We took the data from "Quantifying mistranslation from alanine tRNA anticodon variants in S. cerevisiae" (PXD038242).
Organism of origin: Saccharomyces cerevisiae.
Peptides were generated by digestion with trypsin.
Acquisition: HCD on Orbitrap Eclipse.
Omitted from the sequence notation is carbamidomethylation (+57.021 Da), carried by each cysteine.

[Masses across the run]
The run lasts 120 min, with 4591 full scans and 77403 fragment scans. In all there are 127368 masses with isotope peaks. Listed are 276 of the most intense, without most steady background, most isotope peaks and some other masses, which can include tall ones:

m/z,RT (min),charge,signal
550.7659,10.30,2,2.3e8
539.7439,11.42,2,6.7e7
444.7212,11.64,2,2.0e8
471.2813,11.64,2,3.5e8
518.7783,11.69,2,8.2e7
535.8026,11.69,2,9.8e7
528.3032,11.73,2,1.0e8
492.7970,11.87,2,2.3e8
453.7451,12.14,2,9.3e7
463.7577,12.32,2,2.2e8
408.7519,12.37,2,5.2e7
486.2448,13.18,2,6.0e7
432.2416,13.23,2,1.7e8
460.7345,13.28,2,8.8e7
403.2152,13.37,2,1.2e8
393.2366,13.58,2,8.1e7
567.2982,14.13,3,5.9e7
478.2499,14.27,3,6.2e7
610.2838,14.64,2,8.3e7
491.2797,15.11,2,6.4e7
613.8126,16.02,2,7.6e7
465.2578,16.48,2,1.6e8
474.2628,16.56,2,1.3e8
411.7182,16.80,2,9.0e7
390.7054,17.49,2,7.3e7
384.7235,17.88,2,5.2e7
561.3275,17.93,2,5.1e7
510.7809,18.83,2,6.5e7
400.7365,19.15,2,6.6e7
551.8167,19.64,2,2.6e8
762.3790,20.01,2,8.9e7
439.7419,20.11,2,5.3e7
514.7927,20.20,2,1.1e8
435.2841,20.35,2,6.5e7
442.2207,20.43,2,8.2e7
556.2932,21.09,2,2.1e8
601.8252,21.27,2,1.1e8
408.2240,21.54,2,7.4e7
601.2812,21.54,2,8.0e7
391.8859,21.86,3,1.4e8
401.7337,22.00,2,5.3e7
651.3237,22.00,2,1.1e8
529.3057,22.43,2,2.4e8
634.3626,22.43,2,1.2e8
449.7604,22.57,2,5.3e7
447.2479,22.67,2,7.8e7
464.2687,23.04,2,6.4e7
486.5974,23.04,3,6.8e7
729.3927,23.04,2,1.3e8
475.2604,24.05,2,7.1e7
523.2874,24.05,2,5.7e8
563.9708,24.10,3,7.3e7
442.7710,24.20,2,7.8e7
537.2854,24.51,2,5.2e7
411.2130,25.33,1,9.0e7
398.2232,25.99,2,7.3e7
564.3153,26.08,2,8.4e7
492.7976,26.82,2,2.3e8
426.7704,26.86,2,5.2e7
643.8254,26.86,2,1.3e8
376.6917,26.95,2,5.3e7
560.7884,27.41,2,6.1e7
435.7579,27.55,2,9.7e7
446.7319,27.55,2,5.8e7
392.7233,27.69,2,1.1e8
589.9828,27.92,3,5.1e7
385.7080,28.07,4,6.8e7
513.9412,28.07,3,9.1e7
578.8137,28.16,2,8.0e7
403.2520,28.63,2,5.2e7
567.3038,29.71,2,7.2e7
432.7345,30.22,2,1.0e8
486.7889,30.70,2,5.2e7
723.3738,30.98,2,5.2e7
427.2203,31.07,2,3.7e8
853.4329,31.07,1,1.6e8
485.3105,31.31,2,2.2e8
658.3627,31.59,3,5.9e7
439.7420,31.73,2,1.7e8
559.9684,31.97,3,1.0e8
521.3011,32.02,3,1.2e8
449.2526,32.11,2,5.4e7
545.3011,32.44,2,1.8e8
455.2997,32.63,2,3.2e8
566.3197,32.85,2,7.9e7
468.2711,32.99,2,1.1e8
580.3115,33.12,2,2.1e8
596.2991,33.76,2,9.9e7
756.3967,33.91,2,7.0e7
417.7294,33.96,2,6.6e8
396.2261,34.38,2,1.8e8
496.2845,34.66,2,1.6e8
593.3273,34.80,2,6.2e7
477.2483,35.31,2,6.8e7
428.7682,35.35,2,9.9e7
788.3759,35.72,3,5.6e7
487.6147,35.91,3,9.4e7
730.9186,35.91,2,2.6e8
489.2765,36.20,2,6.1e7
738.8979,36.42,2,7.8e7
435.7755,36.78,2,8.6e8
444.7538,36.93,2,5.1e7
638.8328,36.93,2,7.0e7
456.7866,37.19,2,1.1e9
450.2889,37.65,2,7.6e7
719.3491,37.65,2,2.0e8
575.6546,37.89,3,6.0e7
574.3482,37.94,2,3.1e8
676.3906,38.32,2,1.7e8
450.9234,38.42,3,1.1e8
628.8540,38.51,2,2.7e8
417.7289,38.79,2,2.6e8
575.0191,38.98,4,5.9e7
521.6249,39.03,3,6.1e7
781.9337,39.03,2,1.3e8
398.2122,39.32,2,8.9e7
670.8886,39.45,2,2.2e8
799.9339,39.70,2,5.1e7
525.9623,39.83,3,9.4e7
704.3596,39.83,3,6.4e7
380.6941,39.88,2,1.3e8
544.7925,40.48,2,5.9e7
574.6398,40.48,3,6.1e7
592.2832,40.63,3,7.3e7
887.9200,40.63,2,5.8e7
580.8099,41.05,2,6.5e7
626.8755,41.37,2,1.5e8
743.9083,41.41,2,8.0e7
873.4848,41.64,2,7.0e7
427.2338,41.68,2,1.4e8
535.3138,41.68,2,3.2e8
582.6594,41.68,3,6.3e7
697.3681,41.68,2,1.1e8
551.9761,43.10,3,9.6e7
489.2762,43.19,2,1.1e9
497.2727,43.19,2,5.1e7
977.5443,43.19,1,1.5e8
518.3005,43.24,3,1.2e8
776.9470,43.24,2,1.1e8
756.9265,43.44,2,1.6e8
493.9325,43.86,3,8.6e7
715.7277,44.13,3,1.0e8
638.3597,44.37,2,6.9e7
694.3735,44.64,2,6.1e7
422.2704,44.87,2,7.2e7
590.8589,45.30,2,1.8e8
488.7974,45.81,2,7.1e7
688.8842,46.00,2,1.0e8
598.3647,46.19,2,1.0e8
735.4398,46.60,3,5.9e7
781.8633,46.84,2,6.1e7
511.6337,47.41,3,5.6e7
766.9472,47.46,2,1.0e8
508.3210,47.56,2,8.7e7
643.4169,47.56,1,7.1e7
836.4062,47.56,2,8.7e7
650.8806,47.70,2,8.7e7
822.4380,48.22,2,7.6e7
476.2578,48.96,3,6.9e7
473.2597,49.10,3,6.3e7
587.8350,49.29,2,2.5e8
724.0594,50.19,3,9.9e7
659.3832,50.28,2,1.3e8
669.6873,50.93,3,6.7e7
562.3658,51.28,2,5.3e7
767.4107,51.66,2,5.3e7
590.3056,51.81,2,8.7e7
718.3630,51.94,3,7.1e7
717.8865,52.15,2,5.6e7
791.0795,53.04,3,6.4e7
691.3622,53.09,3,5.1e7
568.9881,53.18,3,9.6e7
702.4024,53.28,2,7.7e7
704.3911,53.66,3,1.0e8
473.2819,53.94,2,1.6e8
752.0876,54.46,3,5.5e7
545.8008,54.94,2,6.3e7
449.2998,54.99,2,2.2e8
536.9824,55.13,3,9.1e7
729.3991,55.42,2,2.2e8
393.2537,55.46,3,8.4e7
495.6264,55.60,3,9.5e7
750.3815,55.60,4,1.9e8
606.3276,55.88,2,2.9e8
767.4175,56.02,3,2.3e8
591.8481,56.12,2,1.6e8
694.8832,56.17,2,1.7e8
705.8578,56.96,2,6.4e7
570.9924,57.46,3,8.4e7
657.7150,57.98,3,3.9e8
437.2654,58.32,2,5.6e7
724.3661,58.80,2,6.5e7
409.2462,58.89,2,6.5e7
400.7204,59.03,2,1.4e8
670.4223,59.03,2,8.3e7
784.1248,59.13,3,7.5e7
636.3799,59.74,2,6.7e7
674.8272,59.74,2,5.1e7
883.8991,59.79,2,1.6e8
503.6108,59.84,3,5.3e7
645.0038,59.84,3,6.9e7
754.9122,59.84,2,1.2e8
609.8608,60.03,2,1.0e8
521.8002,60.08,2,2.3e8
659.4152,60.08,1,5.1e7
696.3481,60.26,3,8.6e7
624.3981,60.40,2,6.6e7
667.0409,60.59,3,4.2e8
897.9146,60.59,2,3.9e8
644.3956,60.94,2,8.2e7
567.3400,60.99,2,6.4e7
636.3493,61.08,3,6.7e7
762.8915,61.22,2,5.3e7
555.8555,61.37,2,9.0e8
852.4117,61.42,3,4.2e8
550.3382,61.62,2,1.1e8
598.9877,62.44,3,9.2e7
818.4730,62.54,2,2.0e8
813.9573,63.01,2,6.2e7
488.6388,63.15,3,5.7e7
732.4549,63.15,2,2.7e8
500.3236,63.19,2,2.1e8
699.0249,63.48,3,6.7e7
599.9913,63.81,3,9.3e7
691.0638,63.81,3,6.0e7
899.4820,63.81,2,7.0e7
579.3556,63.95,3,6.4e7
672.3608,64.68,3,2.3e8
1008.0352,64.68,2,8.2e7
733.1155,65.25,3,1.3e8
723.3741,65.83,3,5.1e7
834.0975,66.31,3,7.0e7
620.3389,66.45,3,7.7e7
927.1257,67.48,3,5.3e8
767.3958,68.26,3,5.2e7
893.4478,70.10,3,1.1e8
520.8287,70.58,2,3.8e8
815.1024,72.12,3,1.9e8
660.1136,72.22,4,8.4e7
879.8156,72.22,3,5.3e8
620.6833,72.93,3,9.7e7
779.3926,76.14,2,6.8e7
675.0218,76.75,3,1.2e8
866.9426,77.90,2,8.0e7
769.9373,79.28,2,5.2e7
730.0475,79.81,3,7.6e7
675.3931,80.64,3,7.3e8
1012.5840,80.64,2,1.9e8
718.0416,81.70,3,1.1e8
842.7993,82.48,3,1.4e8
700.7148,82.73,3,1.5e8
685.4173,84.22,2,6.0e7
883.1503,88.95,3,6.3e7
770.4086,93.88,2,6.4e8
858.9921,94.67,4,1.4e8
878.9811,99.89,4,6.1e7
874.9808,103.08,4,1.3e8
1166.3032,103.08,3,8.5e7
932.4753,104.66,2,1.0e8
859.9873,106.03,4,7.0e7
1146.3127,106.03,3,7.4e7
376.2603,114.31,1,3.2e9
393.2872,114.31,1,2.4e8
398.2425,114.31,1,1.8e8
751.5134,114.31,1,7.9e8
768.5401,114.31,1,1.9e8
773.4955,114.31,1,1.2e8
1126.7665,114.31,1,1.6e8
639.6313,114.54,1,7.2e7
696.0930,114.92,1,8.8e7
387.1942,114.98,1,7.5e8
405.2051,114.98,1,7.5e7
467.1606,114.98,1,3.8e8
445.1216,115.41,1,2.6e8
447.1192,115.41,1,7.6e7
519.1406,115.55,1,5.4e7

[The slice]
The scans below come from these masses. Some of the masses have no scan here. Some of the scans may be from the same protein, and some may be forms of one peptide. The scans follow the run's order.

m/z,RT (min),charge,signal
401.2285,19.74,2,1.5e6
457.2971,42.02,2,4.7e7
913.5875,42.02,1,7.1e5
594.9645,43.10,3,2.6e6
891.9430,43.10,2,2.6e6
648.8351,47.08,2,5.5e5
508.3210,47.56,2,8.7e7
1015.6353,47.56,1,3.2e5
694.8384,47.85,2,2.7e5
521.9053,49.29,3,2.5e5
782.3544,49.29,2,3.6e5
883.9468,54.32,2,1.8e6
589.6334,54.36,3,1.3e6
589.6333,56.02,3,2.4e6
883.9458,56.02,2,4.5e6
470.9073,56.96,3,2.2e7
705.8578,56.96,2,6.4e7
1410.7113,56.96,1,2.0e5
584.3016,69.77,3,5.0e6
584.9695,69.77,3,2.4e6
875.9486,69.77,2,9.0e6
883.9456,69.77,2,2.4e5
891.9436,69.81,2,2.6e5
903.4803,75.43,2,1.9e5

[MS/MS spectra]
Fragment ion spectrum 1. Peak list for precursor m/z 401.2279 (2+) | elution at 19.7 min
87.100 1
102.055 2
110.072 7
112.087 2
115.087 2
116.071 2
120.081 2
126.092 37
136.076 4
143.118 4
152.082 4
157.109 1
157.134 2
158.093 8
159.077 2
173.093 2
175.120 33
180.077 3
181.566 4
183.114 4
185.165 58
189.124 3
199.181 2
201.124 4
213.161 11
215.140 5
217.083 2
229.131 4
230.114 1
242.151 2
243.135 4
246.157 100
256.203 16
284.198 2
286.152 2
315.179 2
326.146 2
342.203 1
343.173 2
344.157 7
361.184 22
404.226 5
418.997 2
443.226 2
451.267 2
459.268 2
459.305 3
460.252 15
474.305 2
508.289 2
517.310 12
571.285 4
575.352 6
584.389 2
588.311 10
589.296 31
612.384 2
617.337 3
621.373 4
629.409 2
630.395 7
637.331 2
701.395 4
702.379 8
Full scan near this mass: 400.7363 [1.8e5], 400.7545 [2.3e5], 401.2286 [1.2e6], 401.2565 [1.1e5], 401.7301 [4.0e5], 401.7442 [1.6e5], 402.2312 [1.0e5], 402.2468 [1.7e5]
Annotation: 246.157 [y2] | 185.165 [a2] | 175.120 [y1] | 589.296 [y5] | 361.184 [y3] | 460.252 [y4] | 213.161 [b2] | 702.379 [y6] | 158.093 [y1-NH3] | 344.157 [y3-NH3] | 215.140 [int IE-CO] | 243.135 [int IE] | 229.131 [y2-NH3] | 571.285 [y5-H2O] | 112.087 [imm. R-NH3] | 102.055 [imm. E] | 343.173 [y3-H2O] | 443.226 [y4-NH3] | 157.109 [y1-H2O] | 342.203 [b3]
Sequence: VIEVN[Deamidated]AR (confidence 99%)
From: Carbamoyl phosphate synthase arginine-specific large chain (CPA2, P03965)

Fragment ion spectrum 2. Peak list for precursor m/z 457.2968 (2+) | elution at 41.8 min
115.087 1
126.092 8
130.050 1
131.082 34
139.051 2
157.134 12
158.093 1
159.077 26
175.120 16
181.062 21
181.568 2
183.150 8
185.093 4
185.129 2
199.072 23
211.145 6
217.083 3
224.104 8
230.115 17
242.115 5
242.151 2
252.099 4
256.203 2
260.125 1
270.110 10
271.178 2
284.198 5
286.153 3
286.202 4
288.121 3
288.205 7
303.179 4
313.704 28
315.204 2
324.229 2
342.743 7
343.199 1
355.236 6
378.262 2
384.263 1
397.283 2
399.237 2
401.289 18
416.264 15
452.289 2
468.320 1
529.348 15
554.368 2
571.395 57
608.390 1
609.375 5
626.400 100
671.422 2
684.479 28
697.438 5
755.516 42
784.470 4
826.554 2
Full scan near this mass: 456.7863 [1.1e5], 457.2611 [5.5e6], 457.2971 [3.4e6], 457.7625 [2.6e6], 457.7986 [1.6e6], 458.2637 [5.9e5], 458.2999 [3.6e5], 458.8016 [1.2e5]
Annotation: 571.395 [y4] | 755.516 [y6] | 131.082 [a2] | 684.479 [y5] | 159.077 [b2] | 401.289 [y3] | 230.115 [b3] | 175.120 [y1] | 157.134 [int AI-CO] | 126.092 [imm. K(ac)-NH3] | 288.205 [y2] | 342.743 [y5++] | 355.236 [int AIK[Acetyl]] | 284.198 [int IK[Acetyl]] | 286.202 [y4++] | 185.129 [int AI] | 378.262 [y6++] | 826.554 [y7] | 256.203 [int IK[Acetyl]-CO] | 554.368 [y4-NH3] | 315.204 [a4] | 271.178 [y2-NH3] | 397.283 [int IK[Acetyl]I] | 384.263 [y3-NH3] | 468.320 [int AIK[Acetyl]I] | 158.093 [y1-NH3] | 343.199 [b4]
Sequence: SAAIK[Acetyl]IIR (confidence 99%)
From: Carbamoyl phosphate synthase arginine-specific large chain (CPA2, P03965)

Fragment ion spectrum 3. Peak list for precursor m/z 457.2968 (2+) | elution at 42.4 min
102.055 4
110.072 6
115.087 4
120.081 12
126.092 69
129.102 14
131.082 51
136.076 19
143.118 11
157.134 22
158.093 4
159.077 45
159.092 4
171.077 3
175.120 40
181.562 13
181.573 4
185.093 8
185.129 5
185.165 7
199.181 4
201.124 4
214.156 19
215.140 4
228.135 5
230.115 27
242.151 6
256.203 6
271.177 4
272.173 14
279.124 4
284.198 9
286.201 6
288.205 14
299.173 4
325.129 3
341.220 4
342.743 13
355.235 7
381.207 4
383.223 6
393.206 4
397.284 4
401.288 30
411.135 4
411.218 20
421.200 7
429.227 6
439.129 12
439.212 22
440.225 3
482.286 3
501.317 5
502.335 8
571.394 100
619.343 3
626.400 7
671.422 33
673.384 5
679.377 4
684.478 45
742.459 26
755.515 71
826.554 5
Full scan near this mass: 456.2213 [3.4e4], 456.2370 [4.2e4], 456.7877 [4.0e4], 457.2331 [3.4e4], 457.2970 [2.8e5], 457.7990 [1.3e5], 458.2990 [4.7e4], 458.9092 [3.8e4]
Same precursor as scan 2. Recurring here: scan 2's y2, y3, y4, y4++, y5, y5++, y6 and y7.
Annotation: 571.394 [y4] | 755.515 [y6] | 126.092 [imm. K(ac)-NH3] | 131.082 [a2] | 159.077 [b2] | 684.478 [y5] | 175.120 [y1] | 401.288 [y3] | 230.115 [b3] | 157.134 [int AI-CO] | 288.205 [y2] | 342.743 [y5++] | 143.118 [imm. K(ac)] | 284.198 [int IK[Acetyl]] | 355.235 [int AIK[Acetyl]] | 286.201 [y4++] | 256.203 [int IK[Acetyl]-CO] | 185.129 [int AI] | 826.554 [y7] | 158.093 [y1-NH3] | 397.284 [int IK[Acetyl]I] | 271.177 [y2-NH3]
Sequence: SAAIK[Acetyl]IIR (confidence 99%)
From: Carbamoyl phosphate synthase arginine-specific large chain (CPA2, P03965)

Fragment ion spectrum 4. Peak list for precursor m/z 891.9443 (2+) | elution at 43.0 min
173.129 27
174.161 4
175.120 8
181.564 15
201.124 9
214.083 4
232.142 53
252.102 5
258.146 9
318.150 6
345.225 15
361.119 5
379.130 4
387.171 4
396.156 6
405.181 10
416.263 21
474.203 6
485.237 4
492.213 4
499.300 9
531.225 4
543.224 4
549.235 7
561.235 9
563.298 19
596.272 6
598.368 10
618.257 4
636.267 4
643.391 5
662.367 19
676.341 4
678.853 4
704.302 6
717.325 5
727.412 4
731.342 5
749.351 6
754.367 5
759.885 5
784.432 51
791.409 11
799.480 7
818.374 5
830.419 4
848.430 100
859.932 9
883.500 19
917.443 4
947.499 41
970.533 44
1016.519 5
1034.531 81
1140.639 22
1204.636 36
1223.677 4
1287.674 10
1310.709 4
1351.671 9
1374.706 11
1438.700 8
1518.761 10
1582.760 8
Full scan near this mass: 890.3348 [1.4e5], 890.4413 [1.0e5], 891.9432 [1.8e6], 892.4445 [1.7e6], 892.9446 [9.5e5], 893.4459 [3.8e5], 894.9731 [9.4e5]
Annotation: 848.430 [y8] | 1034.531 [y10] | 232.142 [y2] | 784.432 [y8-CH4SO] | 970.533 [y10-CH4SO] | 947.499 [y9] | 1204.636 [y11] | 173.129 [a2] | 1140.639 [y11-CH4SO] | 416.263 [y4] | 563.298 [y5] | 662.367 [y6] | 883.500 [y9-CH4SO] | 345.225 [y3] | 1374.706 [y13-CH4SO] | 791.409 [y7] | 1287.674 [y12-CH4SO] | 1518.761 [y15-CH4SO] | 405.181 [int SM[Oxidation]K[Acetyl]] | 598.368 [y6-CH4SO] | 258.146 [b3] | 499.300 [y5-CH4SO] | 561.235 [b6-H2O] | 201.124 [b2] | 1351.671 [y12] | 175.120 [y1] | 1582.760 [y15] | 1438.700 [y13] | 318.150 [int M[Oxidation]K[Acetyl]] | 749.351 [b7] | 754.367 [y14-H2O++] | 731.342 [b7-H2O] | 1016.519 [y10-H2O] | 818.374 [b8-H2O] | 727.412 [y7-CH4SO] | 492.213 [int SSM[Oxidation]K[Acetyl]] | 379.130 [int GSSM[Oxidation]] | 830.419 [y8-H2O] | 917.443 [b9-H2O] | 387.171 [int SM[Oxidation]K[Acetyl]-H2O] | 676.341 [y12++]
Sequence: SIGSSM[Oxidation]K[Acetyl]SVGEVM[Oxidation]AIGR (confidence 99%)
From: Carbamoyl phosphate synthase arginine-specific large chain (CPA2, P03965)

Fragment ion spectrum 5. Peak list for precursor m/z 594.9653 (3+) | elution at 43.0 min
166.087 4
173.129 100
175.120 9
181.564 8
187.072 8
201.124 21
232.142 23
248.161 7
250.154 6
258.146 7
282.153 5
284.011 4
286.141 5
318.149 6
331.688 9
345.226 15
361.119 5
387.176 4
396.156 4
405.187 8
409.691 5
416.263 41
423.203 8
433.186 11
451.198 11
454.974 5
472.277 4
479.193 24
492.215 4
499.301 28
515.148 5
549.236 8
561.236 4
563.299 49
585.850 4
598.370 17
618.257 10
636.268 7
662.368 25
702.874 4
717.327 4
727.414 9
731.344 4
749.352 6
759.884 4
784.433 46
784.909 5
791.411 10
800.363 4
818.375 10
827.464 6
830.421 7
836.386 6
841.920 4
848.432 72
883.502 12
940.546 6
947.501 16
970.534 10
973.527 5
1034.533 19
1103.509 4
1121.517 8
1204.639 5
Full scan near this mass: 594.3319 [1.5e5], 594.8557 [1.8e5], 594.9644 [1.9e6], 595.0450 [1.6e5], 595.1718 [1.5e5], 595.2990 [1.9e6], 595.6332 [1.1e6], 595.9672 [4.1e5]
The same neutral mass as scan 4, in a different charge state and at about the same time. The peaks in common include that scan's y4, y5, y6, y7, y8, y9, y10 and y11.
Annotation: 173.129 [a2] | 848.432 [y8] | 563.299 [y5] | 784.433 [y8-CH4SO] | 416.263 [y4] | 499.301 [y5-CH4SO] | 662.368 [y6] | 232.142 [y2] | 201.124 [b2] | 1034.533 [y10] | 598.370 [y6-CH4SO] | 947.501 [y9] | 345.226 [y3] | 883.502 [y9-CH4SO] | 818.375 [b8-H2O] | 791.411 [y7] | 970.534 [y10-CH4SO] | 331.688 [y6++] | 727.414 [y7-CH4SO] | 175.120 [y1] | 1121.517 [b11] | 187.072 [int GE] | 258.146 [b3] | 830.421 [y8-H2O] | 250.154 [y5-CH4SO++] | 749.352 [b7] | 318.149 [int M[Oxidation]K[Acetyl]] | 836.386 [b8] | 282.153 [y5++] | 1204.639 [y11] | 286.141 [int VGE] | 409.691 [b8-H2O++] | 731.344 [b7-H2O] | 492.215 [int SSM[Oxidation]K[Acetyl]] | 1103.509 [b11-H2O] | 561.236 [b6-H2O]
Sequence: SIGSSM[Oxidation]K[Acetyl]SVGEVM[Oxidation]AIGR (confidence 99%)
From: Carbamoyl phosphate synthase arginine-specific large chain (CPA2, P03965)

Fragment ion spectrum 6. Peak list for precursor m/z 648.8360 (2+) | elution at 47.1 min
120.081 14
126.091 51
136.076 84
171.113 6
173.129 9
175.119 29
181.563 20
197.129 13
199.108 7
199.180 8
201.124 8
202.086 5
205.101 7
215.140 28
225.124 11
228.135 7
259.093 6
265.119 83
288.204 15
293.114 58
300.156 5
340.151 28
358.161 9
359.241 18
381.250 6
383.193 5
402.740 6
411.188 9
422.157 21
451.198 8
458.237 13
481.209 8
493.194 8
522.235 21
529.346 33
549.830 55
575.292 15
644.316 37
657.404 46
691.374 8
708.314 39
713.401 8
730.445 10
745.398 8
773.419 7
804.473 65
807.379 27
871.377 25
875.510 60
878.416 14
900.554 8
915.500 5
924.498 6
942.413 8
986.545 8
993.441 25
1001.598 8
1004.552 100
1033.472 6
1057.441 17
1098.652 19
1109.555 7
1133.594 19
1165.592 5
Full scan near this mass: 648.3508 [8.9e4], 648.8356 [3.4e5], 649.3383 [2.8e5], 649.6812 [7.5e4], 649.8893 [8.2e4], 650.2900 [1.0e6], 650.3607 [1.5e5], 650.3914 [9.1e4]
Annotation: 1004.552 [y8] | 136.076 [imm. Y] | 265.119 [a2] | 804.473 [y6] | 875.510 [y7] | 293.114 [b2] | 126.091 [imm. K(ac)-NH3] | 657.404 [y5] | 529.346 [y4] | 175.119 [y1] | 422.157 [b3] | 1133.594 [y9] | 359.241 [y3] | 288.204 [y2] | 120.081 [imm. F] | 493.194 [b4] | 986.545 [y8-H2O] | 259.093 [int EE] | 402.740 [y6++]
Sequence: YEEAFQK[Acetyl]ALR (confidence 99%)
From: Carbamoyl phosphate synthase arginine-specific large chain (CPA2, P03965)

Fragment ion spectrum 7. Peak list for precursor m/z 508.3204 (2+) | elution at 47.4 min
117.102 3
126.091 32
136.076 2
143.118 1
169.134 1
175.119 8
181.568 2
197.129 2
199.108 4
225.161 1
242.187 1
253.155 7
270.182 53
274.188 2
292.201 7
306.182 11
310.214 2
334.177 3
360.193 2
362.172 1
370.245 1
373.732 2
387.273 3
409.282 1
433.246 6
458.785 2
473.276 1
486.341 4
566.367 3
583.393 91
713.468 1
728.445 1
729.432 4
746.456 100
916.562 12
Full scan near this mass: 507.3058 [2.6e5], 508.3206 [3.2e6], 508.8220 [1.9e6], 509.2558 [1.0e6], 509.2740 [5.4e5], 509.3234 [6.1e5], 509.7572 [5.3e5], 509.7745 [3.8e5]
Annotation: 746.456 [y6] | 583.393 [y5] | 270.182 [b2] | 126.091 [imm. K(ac)-NH3] | 916.562 [y7] | 306.182 [b5-H2O++] | 175.119 [y1] | 253.155 [b2-NH3] | 292.201 [y5++] | 433.246 [b3] | 729.432 [y6-NH3] | 486.341 [y4] | 387.273 [y3] | 334.177 [int K[Acetyl]Y] | 566.367 [y5-NH3] | 136.076 [imm. Y] | 310.214 [int PVI] | 373.732 [y6++] | 274.188 [y2] | 458.785 [y7++] | 197.129 [int PV] | 360.193 [int YPV] | 473.276 [int YPVI] | 242.187 [a2] | 370.245 [y3-NH3] | 409.282 [int PVIV] | 143.118 [imm. K(ac)] | 169.134 [int PV-CO]
Sequence: VK[Acetyl]YPVIVR (confidence 99%)
From: Carbamoyl phosphate synthase arginine-specific large chain (CPA2, P03965)

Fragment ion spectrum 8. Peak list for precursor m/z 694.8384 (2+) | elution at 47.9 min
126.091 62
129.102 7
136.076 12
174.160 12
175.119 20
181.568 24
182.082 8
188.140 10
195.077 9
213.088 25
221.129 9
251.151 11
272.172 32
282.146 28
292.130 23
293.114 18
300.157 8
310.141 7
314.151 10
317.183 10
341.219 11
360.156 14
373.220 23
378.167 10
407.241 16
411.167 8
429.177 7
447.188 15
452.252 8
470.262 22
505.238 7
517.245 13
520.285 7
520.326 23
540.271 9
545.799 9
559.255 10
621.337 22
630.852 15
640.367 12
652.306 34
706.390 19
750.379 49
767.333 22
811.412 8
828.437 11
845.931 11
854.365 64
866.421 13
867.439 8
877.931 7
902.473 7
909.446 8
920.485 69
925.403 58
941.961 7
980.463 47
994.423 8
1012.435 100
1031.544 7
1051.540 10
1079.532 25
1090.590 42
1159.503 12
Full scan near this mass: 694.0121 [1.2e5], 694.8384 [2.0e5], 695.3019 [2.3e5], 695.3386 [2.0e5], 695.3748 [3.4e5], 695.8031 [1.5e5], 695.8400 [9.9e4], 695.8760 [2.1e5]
Annotation: 980.463 [b9] | 1079.532 [b10] | 292.130 [y2-H2O] | 520.326 [b5] | 706.390 [b7] | 293.114 [y2-NH3] | 407.241 [b4] | 866.421 [b8] | 136.076 [imm. Y] | 251.151 [b2] | 1051.540 [a10] | 540.271 [b10++] | 182.082 [y1] | 505.238 [y4-H2O] | 310.141 [y2]
Sequence: HLGVIGECNVQY (confidence 99%)
From: Carbamoyl phosphate synthase arginine-specific large chain (CPA2, P03965)

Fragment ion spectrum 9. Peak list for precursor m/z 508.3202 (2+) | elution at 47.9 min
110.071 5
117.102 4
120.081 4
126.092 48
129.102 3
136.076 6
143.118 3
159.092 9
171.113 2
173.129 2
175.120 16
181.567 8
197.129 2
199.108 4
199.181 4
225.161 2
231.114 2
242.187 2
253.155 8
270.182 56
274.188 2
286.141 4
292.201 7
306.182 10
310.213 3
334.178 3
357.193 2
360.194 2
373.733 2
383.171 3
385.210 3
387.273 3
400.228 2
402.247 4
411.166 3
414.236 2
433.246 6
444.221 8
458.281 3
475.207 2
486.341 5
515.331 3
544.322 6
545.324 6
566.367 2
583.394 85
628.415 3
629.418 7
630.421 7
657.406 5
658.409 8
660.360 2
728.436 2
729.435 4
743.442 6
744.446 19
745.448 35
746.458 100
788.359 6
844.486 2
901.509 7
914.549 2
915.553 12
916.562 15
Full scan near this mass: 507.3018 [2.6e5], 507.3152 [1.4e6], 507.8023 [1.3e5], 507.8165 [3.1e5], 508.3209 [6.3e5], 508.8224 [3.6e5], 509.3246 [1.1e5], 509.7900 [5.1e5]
Same precursor as scan 7. Recurring here: that scan's y2, y3, y4, y5, y5++, y6, y6++ and y7.
Annotation: 746.458 [y6] | 583.394 [y5] | 270.182 [b2] | 126.092 [imm. K(ac)-NH3] | 175.120 [y1] | 916.562 [y7] | 306.182 [b5-H2O++] | 253.155 [b2-NH3] | 292.201 [y5++] | 136.076 [imm. Y] | 433.246 [b3] | 486.341 [y4] | 729.435 [y6-NH3] | 334.178 [int K[Acetyl]Y] | 387.273 [y3] | 143.118 [imm. K(ac)] | 310.213 [int PVI] | 197.129 [int PV] | 566.367 [y5-NH3] | 373.733 [y6++] | 274.188 [y2] | 242.187 [a2] | 360.194 [int YPV]
Sequence: VK[Acetyl]YPVIVR (confidence 99%)
From: Carbamoyl phosphate synthase arginine-specific large chain (CPA2, P03965)

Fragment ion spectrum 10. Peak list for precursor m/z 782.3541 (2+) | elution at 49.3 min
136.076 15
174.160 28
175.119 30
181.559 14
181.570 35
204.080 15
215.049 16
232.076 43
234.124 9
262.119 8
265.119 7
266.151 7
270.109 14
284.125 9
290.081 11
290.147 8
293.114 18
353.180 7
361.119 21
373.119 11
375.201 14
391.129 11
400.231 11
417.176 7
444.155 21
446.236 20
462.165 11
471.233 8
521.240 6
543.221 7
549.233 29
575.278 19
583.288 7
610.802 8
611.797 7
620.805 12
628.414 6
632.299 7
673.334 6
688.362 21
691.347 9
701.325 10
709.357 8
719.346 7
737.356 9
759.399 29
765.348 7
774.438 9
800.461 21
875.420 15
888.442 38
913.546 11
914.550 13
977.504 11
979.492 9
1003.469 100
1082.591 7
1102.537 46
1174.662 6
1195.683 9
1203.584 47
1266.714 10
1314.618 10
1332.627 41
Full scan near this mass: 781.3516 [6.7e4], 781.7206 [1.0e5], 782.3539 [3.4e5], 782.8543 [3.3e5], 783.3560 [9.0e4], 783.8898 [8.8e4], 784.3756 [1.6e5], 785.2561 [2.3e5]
Annotation: 1003.469 [y9] | 1203.584 [y11] | 1102.537 [y10] | 232.076 [b2] | 1332.627 [y12] | 888.442 [y8] | 175.119 [y1] | 759.399 [y7] | 444.155 [b4-H2O] | 361.119 [b3] | 688.362 [y6] | 446.236 [y4] | 575.278 [y5] | 204.080 [a2] | 375.201 [y3] | 373.119 [int CET-H2O] | 391.129 [int CET] | 290.081 [int CE] | 462.165 [b4] | 1314.618 [y12-H2O] | 543.221 [b5-H2O]
Sequence: ACETVDEALEAAER (confidence 99%)
From: Carbamoyl phosphate synthase arginine-specific large chain (CPA2, P03965)

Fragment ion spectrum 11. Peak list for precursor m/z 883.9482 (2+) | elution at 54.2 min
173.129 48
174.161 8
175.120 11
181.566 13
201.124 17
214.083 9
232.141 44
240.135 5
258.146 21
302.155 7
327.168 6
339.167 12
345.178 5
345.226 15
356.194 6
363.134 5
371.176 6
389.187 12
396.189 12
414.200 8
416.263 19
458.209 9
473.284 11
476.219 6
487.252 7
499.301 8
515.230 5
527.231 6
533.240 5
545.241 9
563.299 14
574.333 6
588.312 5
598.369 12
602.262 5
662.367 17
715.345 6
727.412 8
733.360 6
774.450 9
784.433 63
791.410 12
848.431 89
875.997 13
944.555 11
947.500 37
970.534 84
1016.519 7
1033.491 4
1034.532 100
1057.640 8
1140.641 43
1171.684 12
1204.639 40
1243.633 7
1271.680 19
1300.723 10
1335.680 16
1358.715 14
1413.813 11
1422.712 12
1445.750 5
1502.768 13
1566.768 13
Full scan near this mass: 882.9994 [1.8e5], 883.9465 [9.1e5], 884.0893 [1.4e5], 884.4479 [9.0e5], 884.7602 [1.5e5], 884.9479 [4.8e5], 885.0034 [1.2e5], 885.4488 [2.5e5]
Compared with scan 4, the neutral mass is about 15.99 Da lighter. Shared peaks include that scan's y4, y5, y6, y7, y8, y9, y10 and y11. Shifted by that mass: that scan's b7 to 733.360, y12 to 1335.680, y13 to 1422.712, y15 to 1566.768.
Annotation: 1034.532 [y10] | 848.431 [y8] | 970.534 [y10-CH4SO] | 784.433 [y8-CH4SO] | 173.129 [a2] | 232.141 [y2] | 1140.641 [y11-CH4SO] | 1204.639 [y11] | 947.500 [y9] | 258.146 [b3] | 1271.680 [y12-CH4SO] | 416.263 [y4] | 662.367 [y6] | 201.124 [b2] | 1335.680 [y12] | 345.226 [y3] | 563.299 [y5] | 1358.715 [y13-CH4SO] | 1502.768 [y15-CH4SO] | 1566.768 [y15] | 598.369 [y6-CH4SO] | 1422.712 [y13] | 389.187 [int SMK[Acetyl]] | 791.410 [y7] | 175.120 [y1] | 545.241 [b6-H2O] | 414.200 [b5-H2O] | 499.301 [y5-CH4SO] | 727.412 [y7-CH4SO] | 302.155 [int MK[Acetyl]] | 1016.519 [y10-H2O] | 327.168 [b4-H2O] | 371.176 [int SMK[Acetyl]-H2O] | 476.219 [int SSMK[Acetyl]] | 715.345 [b7-H2O] | 733.360 [b7] | 345.178 [b4] | 363.134 [int GSSM] | 240.135 [b3-H2O] | 1445.750 [y14-CH4SO]
Sequence: SIGSSMK[Acetyl]SVGEVM[Oxidation]AIGR (confidence 99%)
From: Carbamoyl phosphate synthase arginine-specific large chain (CPA2, P03965)

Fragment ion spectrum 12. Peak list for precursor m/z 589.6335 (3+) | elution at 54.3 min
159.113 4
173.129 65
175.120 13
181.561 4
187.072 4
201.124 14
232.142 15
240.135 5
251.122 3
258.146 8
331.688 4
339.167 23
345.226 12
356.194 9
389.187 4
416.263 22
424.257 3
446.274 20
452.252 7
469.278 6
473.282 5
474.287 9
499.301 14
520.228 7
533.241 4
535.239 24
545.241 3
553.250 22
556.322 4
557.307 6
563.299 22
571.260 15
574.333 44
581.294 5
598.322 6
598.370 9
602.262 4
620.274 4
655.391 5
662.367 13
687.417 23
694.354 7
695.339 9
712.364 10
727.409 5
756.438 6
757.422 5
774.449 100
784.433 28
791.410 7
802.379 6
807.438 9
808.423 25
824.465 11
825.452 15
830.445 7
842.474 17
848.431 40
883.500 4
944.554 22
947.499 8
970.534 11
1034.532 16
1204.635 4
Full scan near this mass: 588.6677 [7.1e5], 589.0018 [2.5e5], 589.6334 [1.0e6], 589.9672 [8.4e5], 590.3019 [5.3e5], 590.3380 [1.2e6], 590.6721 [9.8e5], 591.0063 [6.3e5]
The same neutral mass as scan 11, in a different charge state and at about the same time. Recurring here: scan 11's y4, y5, y6, y7, y8, y9, y10 and y11.
Annotation: 173.129 [a2] | 848.431 [y8] | 784.433 [y8-CH4SO] | 563.299 [y5] | 416.263 [y4] | 1034.532 [y10] | 232.142 [y2] | 499.301 [y5-CH4SO] | 201.124 [b2] | 662.367 [y6] | 175.120 [y1] | 345.226 [y3] | 970.534 [y10-CH4SO] | 598.370 [y6-CH4SO] | 947.499 [y9] | 258.146 [b3] | 791.410 [y7] | 802.379 [b8-H2O] | 727.409 [y7-CH4SO] | 240.135 [b3-H2O] | 389.187 [int SMK[Acetyl]] | 883.500 [y9-CH4SO] | 331.688 [y6++] | 1204.635 [y11] | 545.241 [b6-H2O]
Sequence: SIGSSMK[Acetyl]SVGEVM[Oxidation]AIGR (confidence 99%)
From: Carbamoyl phosphate synthase arginine-specific large chain (CPA2, P03965)

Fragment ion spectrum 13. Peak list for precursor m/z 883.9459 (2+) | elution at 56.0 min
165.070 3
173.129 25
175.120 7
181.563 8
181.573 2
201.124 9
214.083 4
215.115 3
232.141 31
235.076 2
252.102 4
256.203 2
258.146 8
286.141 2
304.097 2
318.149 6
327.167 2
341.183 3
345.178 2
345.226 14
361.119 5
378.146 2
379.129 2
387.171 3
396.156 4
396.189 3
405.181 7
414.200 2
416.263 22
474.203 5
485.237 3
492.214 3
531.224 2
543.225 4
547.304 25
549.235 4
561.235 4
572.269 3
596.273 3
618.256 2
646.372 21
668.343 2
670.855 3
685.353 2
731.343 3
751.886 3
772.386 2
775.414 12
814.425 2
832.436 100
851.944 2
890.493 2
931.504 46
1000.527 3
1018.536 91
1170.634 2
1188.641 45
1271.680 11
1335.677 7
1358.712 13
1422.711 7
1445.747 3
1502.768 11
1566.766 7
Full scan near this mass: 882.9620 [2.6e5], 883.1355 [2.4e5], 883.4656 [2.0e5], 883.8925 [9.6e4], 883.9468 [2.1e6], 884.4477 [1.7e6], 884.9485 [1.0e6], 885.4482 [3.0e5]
The same neutral mass as scan 12, at another charge, but 2 min later. A modification may sit on another residue here, which would move the fragments between the two sites. The peaks in common include that scan's b2, b3, y1, y2, y3 and y4.
Annotation: 832.436 [y8] | 1018.536 [y10] | 931.504 [y9] | 1188.641 [y11] | 232.141 [y2] | 173.129 [a2] | 547.304 [y5] | 416.263 [y4] | 646.372 [y6] | 345.226 [y3] | 1358.712 [y13-CH4SO] | 775.414 [y7] | 1271.680 [y12-CH4SO] | 1502.768 [y15-CH4SO] | 201.124 [b2] | 258.146 [b3] | 1566.766 [y15] | 405.181 [int SM[Oxidation]K[Acetyl]] | 1335.677 [y12] | 175.120 [y1] | 1422.711 [y13] | 318.149 [int M[Oxidation]K[Acetyl]] | 561.235 [b6-H2O] | 492.214 [int SSM[Oxidation]K[Acetyl]] | 731.343 [b7-H2O] | 1000.527 [y10-H2O] | 1445.747 [y14-CH4SO] | 387.171 [int SM[Oxidation]K[Acetyl]-H2O] | 215.115 [y2-NH3] | 668.343 [y12++] | 685.353 [b7-CH4SO] | 235.076 [int SM[Oxidation]] | 286.141 [int VGE] | 379.129 [int GSSM[Oxidation]] | 814.425 [y8-H2O] | 327.167 [b4-H2O] | 1170.634 [y11-H2O] | 414.200 [b5-H2O] | 345.178 [b4] | 772.386 [b8-CH4SO] | 851.944 [precursor-CH4SO++]
Sequence: SIGSSM[Oxidation]K[Acetyl]SVGEVMAIGR (confidence 99%)
From: Carbamoyl phosphate synthase arginine-specific large chain (CPA2, P03965)

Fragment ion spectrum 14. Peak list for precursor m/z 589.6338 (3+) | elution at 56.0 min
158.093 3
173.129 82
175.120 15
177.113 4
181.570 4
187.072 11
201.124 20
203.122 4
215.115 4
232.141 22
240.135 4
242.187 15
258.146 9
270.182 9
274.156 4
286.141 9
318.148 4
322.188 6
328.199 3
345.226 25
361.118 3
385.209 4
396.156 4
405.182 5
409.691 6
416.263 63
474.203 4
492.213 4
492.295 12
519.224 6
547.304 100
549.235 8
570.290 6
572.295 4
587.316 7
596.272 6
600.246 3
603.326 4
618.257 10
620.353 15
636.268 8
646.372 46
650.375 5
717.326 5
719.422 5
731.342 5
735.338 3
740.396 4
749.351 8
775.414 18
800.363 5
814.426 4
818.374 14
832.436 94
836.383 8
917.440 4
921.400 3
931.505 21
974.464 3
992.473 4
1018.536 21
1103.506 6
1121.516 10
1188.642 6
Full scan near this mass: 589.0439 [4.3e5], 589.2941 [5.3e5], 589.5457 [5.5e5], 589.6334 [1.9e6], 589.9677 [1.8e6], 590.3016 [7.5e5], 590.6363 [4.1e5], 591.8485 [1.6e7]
The same precursor as scan 12, but 2 min later. A modification may sit on another residue here, which would move the fragments between the two sites. The peaks in common include that scan's b2, b3, y1, y2, y3 and y4.
Annotation: 547.304 [y5] | 832.436 [y8] | 173.129 [a2] | 416.263 [y4] | 646.372 [y6] | 345.226 [y3] | 232.141 [y2] | 1018.536 [y10] | 931.505 [y9] | 201.124 [b2] | 775.414 [y7] | 175.120 [y1] | 818.374 [b8-H2O] | 187.072 [int GE] | 1121.516 [b11] | 258.146 [b3] | 286.141 [int VGE] | 836.383 [b8] | 749.351 [b7] | 1188.642 [y11] | 1103.506 [b11-H2O] | 409.691 [b8-H2O++] | 405.182 [int SM[Oxidation]K[Acetyl]] | 731.342 [b7-H2O] | 814.426 [y8-H2O] | 385.209 [int VGEV] | 215.115 [y2-NH3] | 492.213 [int SSM[Oxidation]K[Acetyl]] | 274.156 [y5++] | 992.473 [b10] | 917.440 [b9-H2O] | 240.135 [b3-H2O] | 318.148 [int M[Oxidation]K[Acetyl]] | 328.199 [y3-NH3] | 158.093 [y1-NH3] | 974.464 [b10-H2O]
Sequence: SIGSSM[Oxidation]K[Acetyl]SVGEVMAIGR (confidence 98%)
From: Carbamoyl phosphate synthase arginine-specific large chain (CPA2, P03965)

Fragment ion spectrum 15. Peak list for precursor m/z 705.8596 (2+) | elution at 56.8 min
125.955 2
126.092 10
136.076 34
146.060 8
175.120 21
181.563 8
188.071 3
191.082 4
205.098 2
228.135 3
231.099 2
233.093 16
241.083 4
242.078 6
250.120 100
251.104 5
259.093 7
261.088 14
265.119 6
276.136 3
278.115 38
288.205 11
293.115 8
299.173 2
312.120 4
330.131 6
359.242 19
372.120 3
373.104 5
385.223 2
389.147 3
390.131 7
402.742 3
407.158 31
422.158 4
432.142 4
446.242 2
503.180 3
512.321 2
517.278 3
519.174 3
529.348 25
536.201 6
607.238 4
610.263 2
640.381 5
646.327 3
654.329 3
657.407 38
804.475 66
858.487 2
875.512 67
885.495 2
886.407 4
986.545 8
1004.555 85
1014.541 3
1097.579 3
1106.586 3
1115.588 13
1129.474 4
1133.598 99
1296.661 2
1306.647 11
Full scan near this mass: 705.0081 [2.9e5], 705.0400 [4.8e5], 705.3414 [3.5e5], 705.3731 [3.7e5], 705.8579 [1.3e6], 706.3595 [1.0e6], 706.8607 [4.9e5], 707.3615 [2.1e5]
Against scan 6, this peptide measures about 114.05 Da heavier. Shared peaks include that scan's y3, y4, y5, y6, y6++, y7, y8 and y9. Moved by the same mass: scan 6's b2 to 407.158 (b3 here), b3 to 536.201 (b4 here), b4 to 607.238 (b5 here).
Annotation: 250.120 [a2] | 1133.598 [y9] | 1004.555 [y8] | 875.512 [y7] | 804.475 [y6] | 657.407 [y5] | 278.115 [b2] | 136.076 [imm. Y] | 407.158 [b3] | 529.348 [y4] | 175.120 [y1] | 359.242 [y3] | 261.088 [b2-NH3] | 1115.588 [y9-H2O] | 288.205 [y2] | 126.092 [imm. K(ac)-NH3] | 293.115 [int YE] | 986.545 [y8-H2O] | 259.093 [int EE] | 390.131 [b3-NH3] | 536.201 [b4] | 265.119 [int YE-CO] | 330.131 [int EEA] | 640.381 [y5-NH3] | 422.158 [int YEE] | 312.120 [int EEA-H2O] | 241.083 [int EE-H2O] | 607.238 [b5] | 389.147 [b3-H2O] | 519.174 [b4-NH3] | 517.278 [int AFQK[Acetyl]] | 402.742 [y6++] | 276.136 [int FQ] | 1296.661 [y10] | 299.173 [int QK[Acetyl]] | 231.099 [int EE-CO] | 858.487 [y7-NH3] | 446.242 [int FQK[Acetyl]] | 512.321 [y4-NH3]
Sequence: NYEEAFQK[Acetyl]ALR (confidence 99%)
From: Carbamoyl phosphate synthase arginine-specific large chain (CPA2, P03965)

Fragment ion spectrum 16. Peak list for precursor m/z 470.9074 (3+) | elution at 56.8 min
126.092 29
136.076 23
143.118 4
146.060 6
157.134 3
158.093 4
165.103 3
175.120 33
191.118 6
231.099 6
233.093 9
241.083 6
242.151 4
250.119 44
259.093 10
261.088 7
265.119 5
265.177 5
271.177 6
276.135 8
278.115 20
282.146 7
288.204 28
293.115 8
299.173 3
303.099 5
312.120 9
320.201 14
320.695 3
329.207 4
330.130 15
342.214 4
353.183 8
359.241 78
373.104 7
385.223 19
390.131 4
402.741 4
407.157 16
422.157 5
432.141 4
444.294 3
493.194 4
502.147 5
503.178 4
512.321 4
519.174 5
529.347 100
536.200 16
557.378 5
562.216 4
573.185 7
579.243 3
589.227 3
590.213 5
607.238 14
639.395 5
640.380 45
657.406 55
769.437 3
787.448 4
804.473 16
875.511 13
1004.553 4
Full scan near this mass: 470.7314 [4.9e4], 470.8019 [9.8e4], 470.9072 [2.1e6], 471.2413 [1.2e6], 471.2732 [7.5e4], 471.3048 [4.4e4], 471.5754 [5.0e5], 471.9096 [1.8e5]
The same neutral mass as scan 15, at another charge and at about the same time. Recurring here: that scan's y2, y3, y4, y5, y6, y6++, y7 and y8.
Annotation: 529.347 [y4] | 359.241 [y3] | 657.406 [y5] | 640.380 [y5-NH3] | 250.119 [a2] | 175.120 [y1] | 126.092 [imm. K(ac)-NH3] | 288.204 [y2] | 136.076 [imm. Y] | 278.115 [b2] | 407.157 [b3] | 804.473 [y6] | 536.200 [b4] | 330.130 [int EEA] | 607.238 [b5] | 875.511 [y7] | 259.093 [int EE] | 312.120 [int EEA-H2O] | 293.115 [int YE] | 276.135 [int FQ] | 261.088 [b2-NH3] | 271.177 [y2-NH3] | 241.083 [int EE-H2O] | 231.099 [int EE-CO] | 590.213 [b5-NH3] | 422.157 [int YEE] | 265.177 [y4++] | 519.174 [b4-NH3] | 265.119 [int YE-CO] | 390.131 [b3-NH3] | 242.151 [int K[Acetyl]A] | 158.093 [y1-NH3] | 493.194 [int YEEA] | 402.741 [y6++] | 1004.553 [y8] | 512.321 [y4-NH3] | 342.214 [y3-NH3] | 787.448 [y6-NH3] | 329.207 [y5++] | 143.118 [imm. K(ac)] | 320.695 [y5-NH3++] | 589.227 [b5-H2O] | 579.243 [a5] | 299.173 [int QK[Acetyl]]
Sequence: NYEEAFQK[Acetyl]ALR (confidence 99%)
From: Carbamoyl phosphate synthase arginine-specific large chain (CPA2, P03965)

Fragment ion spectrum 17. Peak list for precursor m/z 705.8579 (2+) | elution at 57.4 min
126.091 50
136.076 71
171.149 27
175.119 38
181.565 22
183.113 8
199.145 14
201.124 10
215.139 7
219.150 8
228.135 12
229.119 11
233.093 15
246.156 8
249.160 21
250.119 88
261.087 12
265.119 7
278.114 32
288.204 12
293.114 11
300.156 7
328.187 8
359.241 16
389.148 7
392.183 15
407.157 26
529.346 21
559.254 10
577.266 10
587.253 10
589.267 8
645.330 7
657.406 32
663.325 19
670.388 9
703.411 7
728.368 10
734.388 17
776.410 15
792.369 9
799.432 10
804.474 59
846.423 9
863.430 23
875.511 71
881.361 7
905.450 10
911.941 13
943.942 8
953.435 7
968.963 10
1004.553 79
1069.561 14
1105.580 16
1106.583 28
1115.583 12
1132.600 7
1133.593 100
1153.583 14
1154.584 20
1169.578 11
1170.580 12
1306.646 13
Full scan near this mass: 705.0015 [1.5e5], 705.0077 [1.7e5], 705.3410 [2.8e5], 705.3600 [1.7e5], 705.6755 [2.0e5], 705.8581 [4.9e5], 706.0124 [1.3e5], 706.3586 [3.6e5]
The same neutral mass as scan 16, at another charge. The peaks in common include scan 16's y1, y2, y3, y4, y5, y6, y7 and y8.
Annotation: 1133.593 [y9] | 250.119 [a2] | 1004.553 [y8] | 875.511 [y7] | 136.076 [imm. Y] | 804.474 [y6] | 126.091 [imm. K(ac)-NH3] | 175.119 [y1] | 278.114 [b2] | 657.406 [y5] | 407.157 [b3] | 529.346 [y4] | 359.241 [y3] | 261.087 [b2-NH3] | 1115.583 [y9-H2O] | 288.204 [y2] | 293.114 [int YE] | 265.119 [int YE-CO] | 389.148 [b3-H2O]
Sequence: NYEEAFQK[Acetyl]ALR (confidence 99%)
From: Carbamoyl phosphate synthase arginine-specific large chain (CPA2, P03965)

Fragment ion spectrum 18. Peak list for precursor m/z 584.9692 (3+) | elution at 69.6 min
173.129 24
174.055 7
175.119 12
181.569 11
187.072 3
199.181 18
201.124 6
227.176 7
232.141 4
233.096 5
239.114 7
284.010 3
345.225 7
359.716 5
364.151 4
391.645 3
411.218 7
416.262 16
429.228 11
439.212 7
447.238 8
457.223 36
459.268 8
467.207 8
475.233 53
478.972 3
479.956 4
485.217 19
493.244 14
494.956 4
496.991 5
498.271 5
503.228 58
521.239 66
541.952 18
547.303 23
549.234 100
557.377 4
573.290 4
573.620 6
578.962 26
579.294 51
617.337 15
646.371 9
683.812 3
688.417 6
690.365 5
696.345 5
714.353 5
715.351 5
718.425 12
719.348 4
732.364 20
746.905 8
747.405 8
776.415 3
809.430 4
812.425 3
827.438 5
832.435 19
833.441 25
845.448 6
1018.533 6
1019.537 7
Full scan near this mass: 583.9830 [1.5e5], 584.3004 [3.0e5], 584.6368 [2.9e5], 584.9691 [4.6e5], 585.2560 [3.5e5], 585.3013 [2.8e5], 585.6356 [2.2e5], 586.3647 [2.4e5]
Annotation: 833.441 [y8 iso1] | 173.129 [a2] | 547.303 [y5] | 832.435 [y8] | 416.262 [y4] | 175.119 [y1] | 646.371 [y6] | 345.225 [y3] | 1019.537 [y10 iso1] | 201.124 [b2] | 1018.533 [y10] | 715.351 [b7-H2O] | 232.141 [y2]
Sequence: SIGSSMK[Acetyl]SVGEVMAIGR selected as M+2 (confidence 99%)
From: Carbamoyl phosphate synthase arginine-specific large chain (CPA2, P03965)

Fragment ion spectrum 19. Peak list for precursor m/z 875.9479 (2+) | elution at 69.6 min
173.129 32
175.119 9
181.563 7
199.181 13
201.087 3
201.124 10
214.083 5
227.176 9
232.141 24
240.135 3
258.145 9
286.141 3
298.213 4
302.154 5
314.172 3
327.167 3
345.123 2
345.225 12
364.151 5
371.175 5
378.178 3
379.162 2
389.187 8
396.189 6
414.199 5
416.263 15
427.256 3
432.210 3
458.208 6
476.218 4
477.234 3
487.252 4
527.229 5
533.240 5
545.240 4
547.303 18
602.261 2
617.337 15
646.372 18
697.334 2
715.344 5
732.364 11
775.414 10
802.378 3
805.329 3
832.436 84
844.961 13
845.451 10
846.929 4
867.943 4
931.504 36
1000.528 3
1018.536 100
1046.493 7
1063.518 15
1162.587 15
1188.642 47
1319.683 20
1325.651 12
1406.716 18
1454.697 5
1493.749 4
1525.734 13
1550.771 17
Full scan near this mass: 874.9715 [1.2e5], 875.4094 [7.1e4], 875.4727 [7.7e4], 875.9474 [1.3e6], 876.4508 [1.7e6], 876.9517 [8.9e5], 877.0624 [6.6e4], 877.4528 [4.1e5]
Against scan 13, the neutral mass is about 16.00 Da lighter. Shared peaks include scan 13's y4, y5, y6, y7, y8, y9, y10 and y11. Moved by the same mass: scan 13's y12 to 1319.683, y13 to 1406.716, y15 to 1550.771.
Annotation: 1018.536 [y10] | 832.436 [y8] | 1188.642 [y11] | 931.504 [y9] | 173.129 [a2] | 232.141 [y2] | 1319.683 [y12] | 1406.716 [y13] | 646.372 [y6] | 547.303 [y5] | 1550.771 [y15] | 416.263 [y4] | 345.225 [y3] | 201.124 [b2] | 775.414 [y7] | 258.145 [b3] | 175.119 [y1] | 389.187 [int SMK[Acetyl]] | 302.154 [int MK[Acetyl]] | 414.199 [b5-H2O] | 715.344 [b7-H2O] | 371.175 [int SMK[Acetyl]-H2O] | 1493.749 [y14] | 545.240 [b6-H2O] | 476.218 [int SSMK[Acetyl]] | 1000.528 [y10-H2O] | 327.167 [b4-H2O] | 286.141 [int VGE] | 240.135 [b3-H2O] | 432.210 [b5] | 802.378 [b8-H2O]
Sequence: SIGSSMK[Acetyl]SVGEVMAIGR (confidence 99%)
From: Carbamoyl phosphate synthase arginine-specific large chain (CPA2, P03965)

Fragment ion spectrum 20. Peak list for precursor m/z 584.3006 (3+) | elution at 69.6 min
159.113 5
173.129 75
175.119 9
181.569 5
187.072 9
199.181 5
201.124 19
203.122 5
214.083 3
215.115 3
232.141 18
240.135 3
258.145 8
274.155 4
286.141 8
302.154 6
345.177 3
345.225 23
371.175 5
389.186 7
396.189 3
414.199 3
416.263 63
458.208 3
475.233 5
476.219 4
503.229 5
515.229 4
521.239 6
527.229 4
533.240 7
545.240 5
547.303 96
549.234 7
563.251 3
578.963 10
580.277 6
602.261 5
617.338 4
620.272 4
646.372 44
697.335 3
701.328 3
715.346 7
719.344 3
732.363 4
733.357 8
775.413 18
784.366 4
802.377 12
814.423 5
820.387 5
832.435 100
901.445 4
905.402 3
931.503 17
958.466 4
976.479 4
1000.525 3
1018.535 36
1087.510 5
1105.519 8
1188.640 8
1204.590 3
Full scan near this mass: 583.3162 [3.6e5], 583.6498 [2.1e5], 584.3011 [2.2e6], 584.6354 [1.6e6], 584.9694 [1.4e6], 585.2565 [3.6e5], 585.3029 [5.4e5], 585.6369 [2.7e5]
The same neutral mass as scan 19, in a different charge state and at about the same time. Shared peaks include scan 19's y4, y5, y6, y7, y8, y9, y10 and y11.
Annotation: 832.435 [y8] | 547.303 [y5] | 173.129 [a2] | 416.263 [y4] | 646.372 [y6] | 1018.535 [y10] | 345.225 [y3] | 201.124 [b2] | 775.413 [y7] | 232.141 [y2] | 931.503 [y9] | 802.377 [b8-H2O] | 187.072 [int GE] | 175.119 [y1] | 286.141 [int VGE] | 1105.519 [b11] | 1188.640 [y11] | 258.145 [b3] | 733.357 [b7] | 389.186 [int SMK[Acetyl]] | 715.346 [b7-H2O] | 302.154 [int MK[Acetyl]] | 820.387 [b8] | 1087.510 [b11-H2O] | 545.240 [b6-H2O] | 814.423 [y8-H2O] | 371.175 [int SMK[Acetyl]-H2O] | 901.445 [b9-H2O] | 958.466 [b10-H2O] | 976.479 [b10] | 274.155 [y5++] | 476.219 [int SSMK[Acetyl]] | 240.135 [b3-H2O] | 215.115 [y2-NH3] | 345.177 [b4] | 563.251 [b6] | 1000.525 [y10-H2O] | 414.199 [b5-H2O] | 1204.590 [b12]
Sequence: SIGSSMK[Acetyl]SVGEVMAIGR (confidence 99%)
From: Carbamoyl phosphate synthase arginine-specific large chain (CPA2, P03965)

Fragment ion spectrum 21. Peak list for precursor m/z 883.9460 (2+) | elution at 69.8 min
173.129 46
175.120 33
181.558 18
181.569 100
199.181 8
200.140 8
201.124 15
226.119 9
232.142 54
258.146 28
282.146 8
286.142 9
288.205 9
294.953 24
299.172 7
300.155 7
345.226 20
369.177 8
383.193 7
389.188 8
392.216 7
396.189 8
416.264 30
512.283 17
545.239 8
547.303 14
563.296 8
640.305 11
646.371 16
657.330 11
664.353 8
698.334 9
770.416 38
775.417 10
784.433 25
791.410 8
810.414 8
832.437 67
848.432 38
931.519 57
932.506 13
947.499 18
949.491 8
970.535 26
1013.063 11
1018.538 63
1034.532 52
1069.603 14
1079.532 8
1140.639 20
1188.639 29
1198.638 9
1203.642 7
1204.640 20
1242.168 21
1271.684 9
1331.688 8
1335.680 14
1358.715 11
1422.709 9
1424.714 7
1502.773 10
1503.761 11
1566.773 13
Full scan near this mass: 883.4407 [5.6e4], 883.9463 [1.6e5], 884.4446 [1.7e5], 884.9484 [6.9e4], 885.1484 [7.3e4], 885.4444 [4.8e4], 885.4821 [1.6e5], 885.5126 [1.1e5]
The same precursor as scan 13, but 14 min later. Shared peaks include scan 13's y6, y7, y8, y10, y11, y12, y13 and y15.
Annotation: 832.437 [y8] | 1018.538 [y10] | 232.142 [y2] | 173.129 [a2] | 175.120 [y1] | 416.264 [y4] | 1188.639 [y11] | 258.146 [b3] | 345.226 [y3] | 646.371 [y6] | 201.124 [b2] | 1335.680 [y12] | 547.303 [y5] | 1566.773 [y15] | 1358.715 [y13-CH4SO] | 1502.773 [y15-CH4SO] | 775.417 [y7] | 1271.684 [y12-CH4SO] | 1422.709 [y13] | 286.142 [int VGE]
Sequence: SIGSSM[Oxidation]K[Acetyl]SVGEVMAIGR (confidence 80%) / SIGSSMK[Acetyl]SVGEVM[Oxidation]AIGR (confidence 20%)
The peaks do not settle the modification site.
From: Carbamoyl phosphate synthase arginine-specific large chain (CPA2, P03965)

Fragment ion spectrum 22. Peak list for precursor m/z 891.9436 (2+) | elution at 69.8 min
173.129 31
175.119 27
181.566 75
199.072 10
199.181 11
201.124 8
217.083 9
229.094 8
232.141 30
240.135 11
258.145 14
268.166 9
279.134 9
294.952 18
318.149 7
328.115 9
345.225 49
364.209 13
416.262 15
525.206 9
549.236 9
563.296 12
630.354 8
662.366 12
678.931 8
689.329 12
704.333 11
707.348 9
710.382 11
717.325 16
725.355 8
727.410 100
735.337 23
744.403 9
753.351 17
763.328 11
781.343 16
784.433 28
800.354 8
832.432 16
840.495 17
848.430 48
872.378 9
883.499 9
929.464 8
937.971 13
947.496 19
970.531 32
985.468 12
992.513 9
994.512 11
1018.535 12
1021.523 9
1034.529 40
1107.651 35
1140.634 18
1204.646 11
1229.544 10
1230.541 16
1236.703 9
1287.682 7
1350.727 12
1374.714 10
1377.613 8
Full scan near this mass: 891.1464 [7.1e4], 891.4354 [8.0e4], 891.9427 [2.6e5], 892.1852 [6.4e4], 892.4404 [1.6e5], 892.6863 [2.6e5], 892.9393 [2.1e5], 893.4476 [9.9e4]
Same precursor as scan 4, but 27 min later. Shared peaks include that scan's y3, y4, y5, y6, y8, y9, y10 and y11.
Annotation: 727.410 [y7-CH4SO] | 345.225 [y3] | 848.430 [y8] | 1034.529 [y10] | 970.531 [y10-CH4SO] | 173.129 [a2] | 232.141 [y2] | 784.433 [y8-CH4SO] | 175.119 [y1] | 947.496 [y9] | 1140.634 [y11-CH4SO] | 416.262 [y4] | 258.145 [b3] | 563.296 [y5] | 662.366 [y6] | 240.135 [b3-H2O] | 1204.646 [y11] | 1374.714 [y13-CH4SO] | 883.499 [y9-CH4SO] | 201.124 [b2] | 1287.682 [y12-CH4SO] | 318.149 [int VM[Oxidation]A]
Sequence: SIGSSM[Oxidation]K[Acetyl]SVGEVM[Oxidation]AIGR (confidence 99%)
From: Carbamoyl phosphate synthase arginine-specific large chain (CPA2, P03965)

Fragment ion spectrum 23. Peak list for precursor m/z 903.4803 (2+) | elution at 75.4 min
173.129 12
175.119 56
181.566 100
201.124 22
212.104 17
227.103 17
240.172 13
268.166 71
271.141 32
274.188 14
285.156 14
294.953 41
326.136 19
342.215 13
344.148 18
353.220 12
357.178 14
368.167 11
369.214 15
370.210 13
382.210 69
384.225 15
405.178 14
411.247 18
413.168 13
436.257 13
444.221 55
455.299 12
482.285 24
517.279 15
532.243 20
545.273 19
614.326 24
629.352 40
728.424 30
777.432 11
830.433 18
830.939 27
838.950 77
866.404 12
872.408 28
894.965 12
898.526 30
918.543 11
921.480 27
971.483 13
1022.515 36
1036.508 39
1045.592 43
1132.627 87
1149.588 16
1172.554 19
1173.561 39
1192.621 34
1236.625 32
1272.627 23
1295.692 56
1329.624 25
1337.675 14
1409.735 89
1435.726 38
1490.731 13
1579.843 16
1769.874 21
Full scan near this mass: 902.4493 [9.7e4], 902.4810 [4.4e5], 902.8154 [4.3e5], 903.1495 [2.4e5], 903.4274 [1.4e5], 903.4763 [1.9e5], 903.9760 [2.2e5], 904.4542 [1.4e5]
Annotation: 175.119 [y1] | 1435.726 [y11] | 1022.515 [y8] | 1192.621 [y9] | 614.326 [b5] | 201.124 [b2] | 274.188 [y2] | 173.129 [a2] | 894.965 [precursor-NH3++] | 353.220 [b3-H2O]
Sequence: SLK[Acetyl]GWK[Acetyl]EVEYEVVR (confidence 40%)
From: Carbamoyl phosphate synthase arginine-specific large chain (CPA2, P03965), if the peptide is right

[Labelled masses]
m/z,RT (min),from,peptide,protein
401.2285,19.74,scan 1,VIEVN[Deamidated]AR,CPA2
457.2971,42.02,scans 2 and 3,SAAIK[Acetyl]IIR,CPA2
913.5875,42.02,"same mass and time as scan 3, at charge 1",SAAIK[Acetyl]IIR,CPA2
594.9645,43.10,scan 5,SIGSSM[Oxidation]K[Acetyl]SVGEVM[Oxidation]AIGR,CPA2
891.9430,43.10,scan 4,SIGSSM[Oxidation]K[Acetyl]SVGEVM[Oxidation]AIGR,CPA2
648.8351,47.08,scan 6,YEEAFQK[Acetyl]ALR,CPA2
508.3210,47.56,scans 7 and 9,VK[Acetyl]YPVIVR,CPA2
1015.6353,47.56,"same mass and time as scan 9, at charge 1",VK[Acetyl]YPVIVR,CPA2
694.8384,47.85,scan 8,HLGVIGECNVQY,CPA2
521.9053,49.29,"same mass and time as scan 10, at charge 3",ACETVDEALEAAER,CPA2
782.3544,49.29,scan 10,ACETVDEALEAAER,CPA2
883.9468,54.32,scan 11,SIGSSMK[Acetyl]SVGEVM[Oxidation]AIGR,CPA2
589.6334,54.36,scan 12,SIGSSMK[Acetyl]SVGEVM[Oxidation]AIGR,CPA2
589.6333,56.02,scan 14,SIGSSM[Oxidation]K[Acetyl]SVGEVMAIGR,CPA2
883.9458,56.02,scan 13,SIGSSM[Oxidation]K[Acetyl]SVGEVMAIGR,CPA2
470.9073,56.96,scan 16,NYEEAFQK[Acetyl]ALR,CPA2
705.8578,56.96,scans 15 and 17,NYEEAFQK[Acetyl]ALR,CPA2
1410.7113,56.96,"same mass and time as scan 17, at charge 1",NYEEAFQK[Acetyl]ALR,CPA2
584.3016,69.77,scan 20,SIGSSMK[Acetyl]SVGEVMAIGR,CPA2
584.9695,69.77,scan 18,SIGSSMK[Acetyl]SVGEVMAIGR selected as M+2,CPA2
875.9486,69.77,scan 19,SIGSSMK[Acetyl]SVGEVMAIGR,CPA2
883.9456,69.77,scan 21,SIGSSM[Oxidation]K[Acetyl]SVGEVMAIGR (site uncertain),CPA2
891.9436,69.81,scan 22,SIGSSM[Oxidation]K[Acetyl]SVGEVM[Oxidation]AIGR,CPA2
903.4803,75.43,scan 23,SLK[Acetyl]GWK[Acetyl]EVEYEVVR (only a guess),"CPA2, if the peptide is right"

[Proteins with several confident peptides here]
- Scans 1, 2, 3, 4, 5, 6, 7, 8, 9, 10, 11, 12, 13, 14, 15, 16, 17, 18, 19, 20, 21 and 22: 8 peptides of Carbamoyl phosphate synthase arginine-specific large chain (CPA2, P03965). These scans cover residues 169-190, 285-304, 315-321 and 390-417 of its 1118 residues. Scan 23 may belong here too.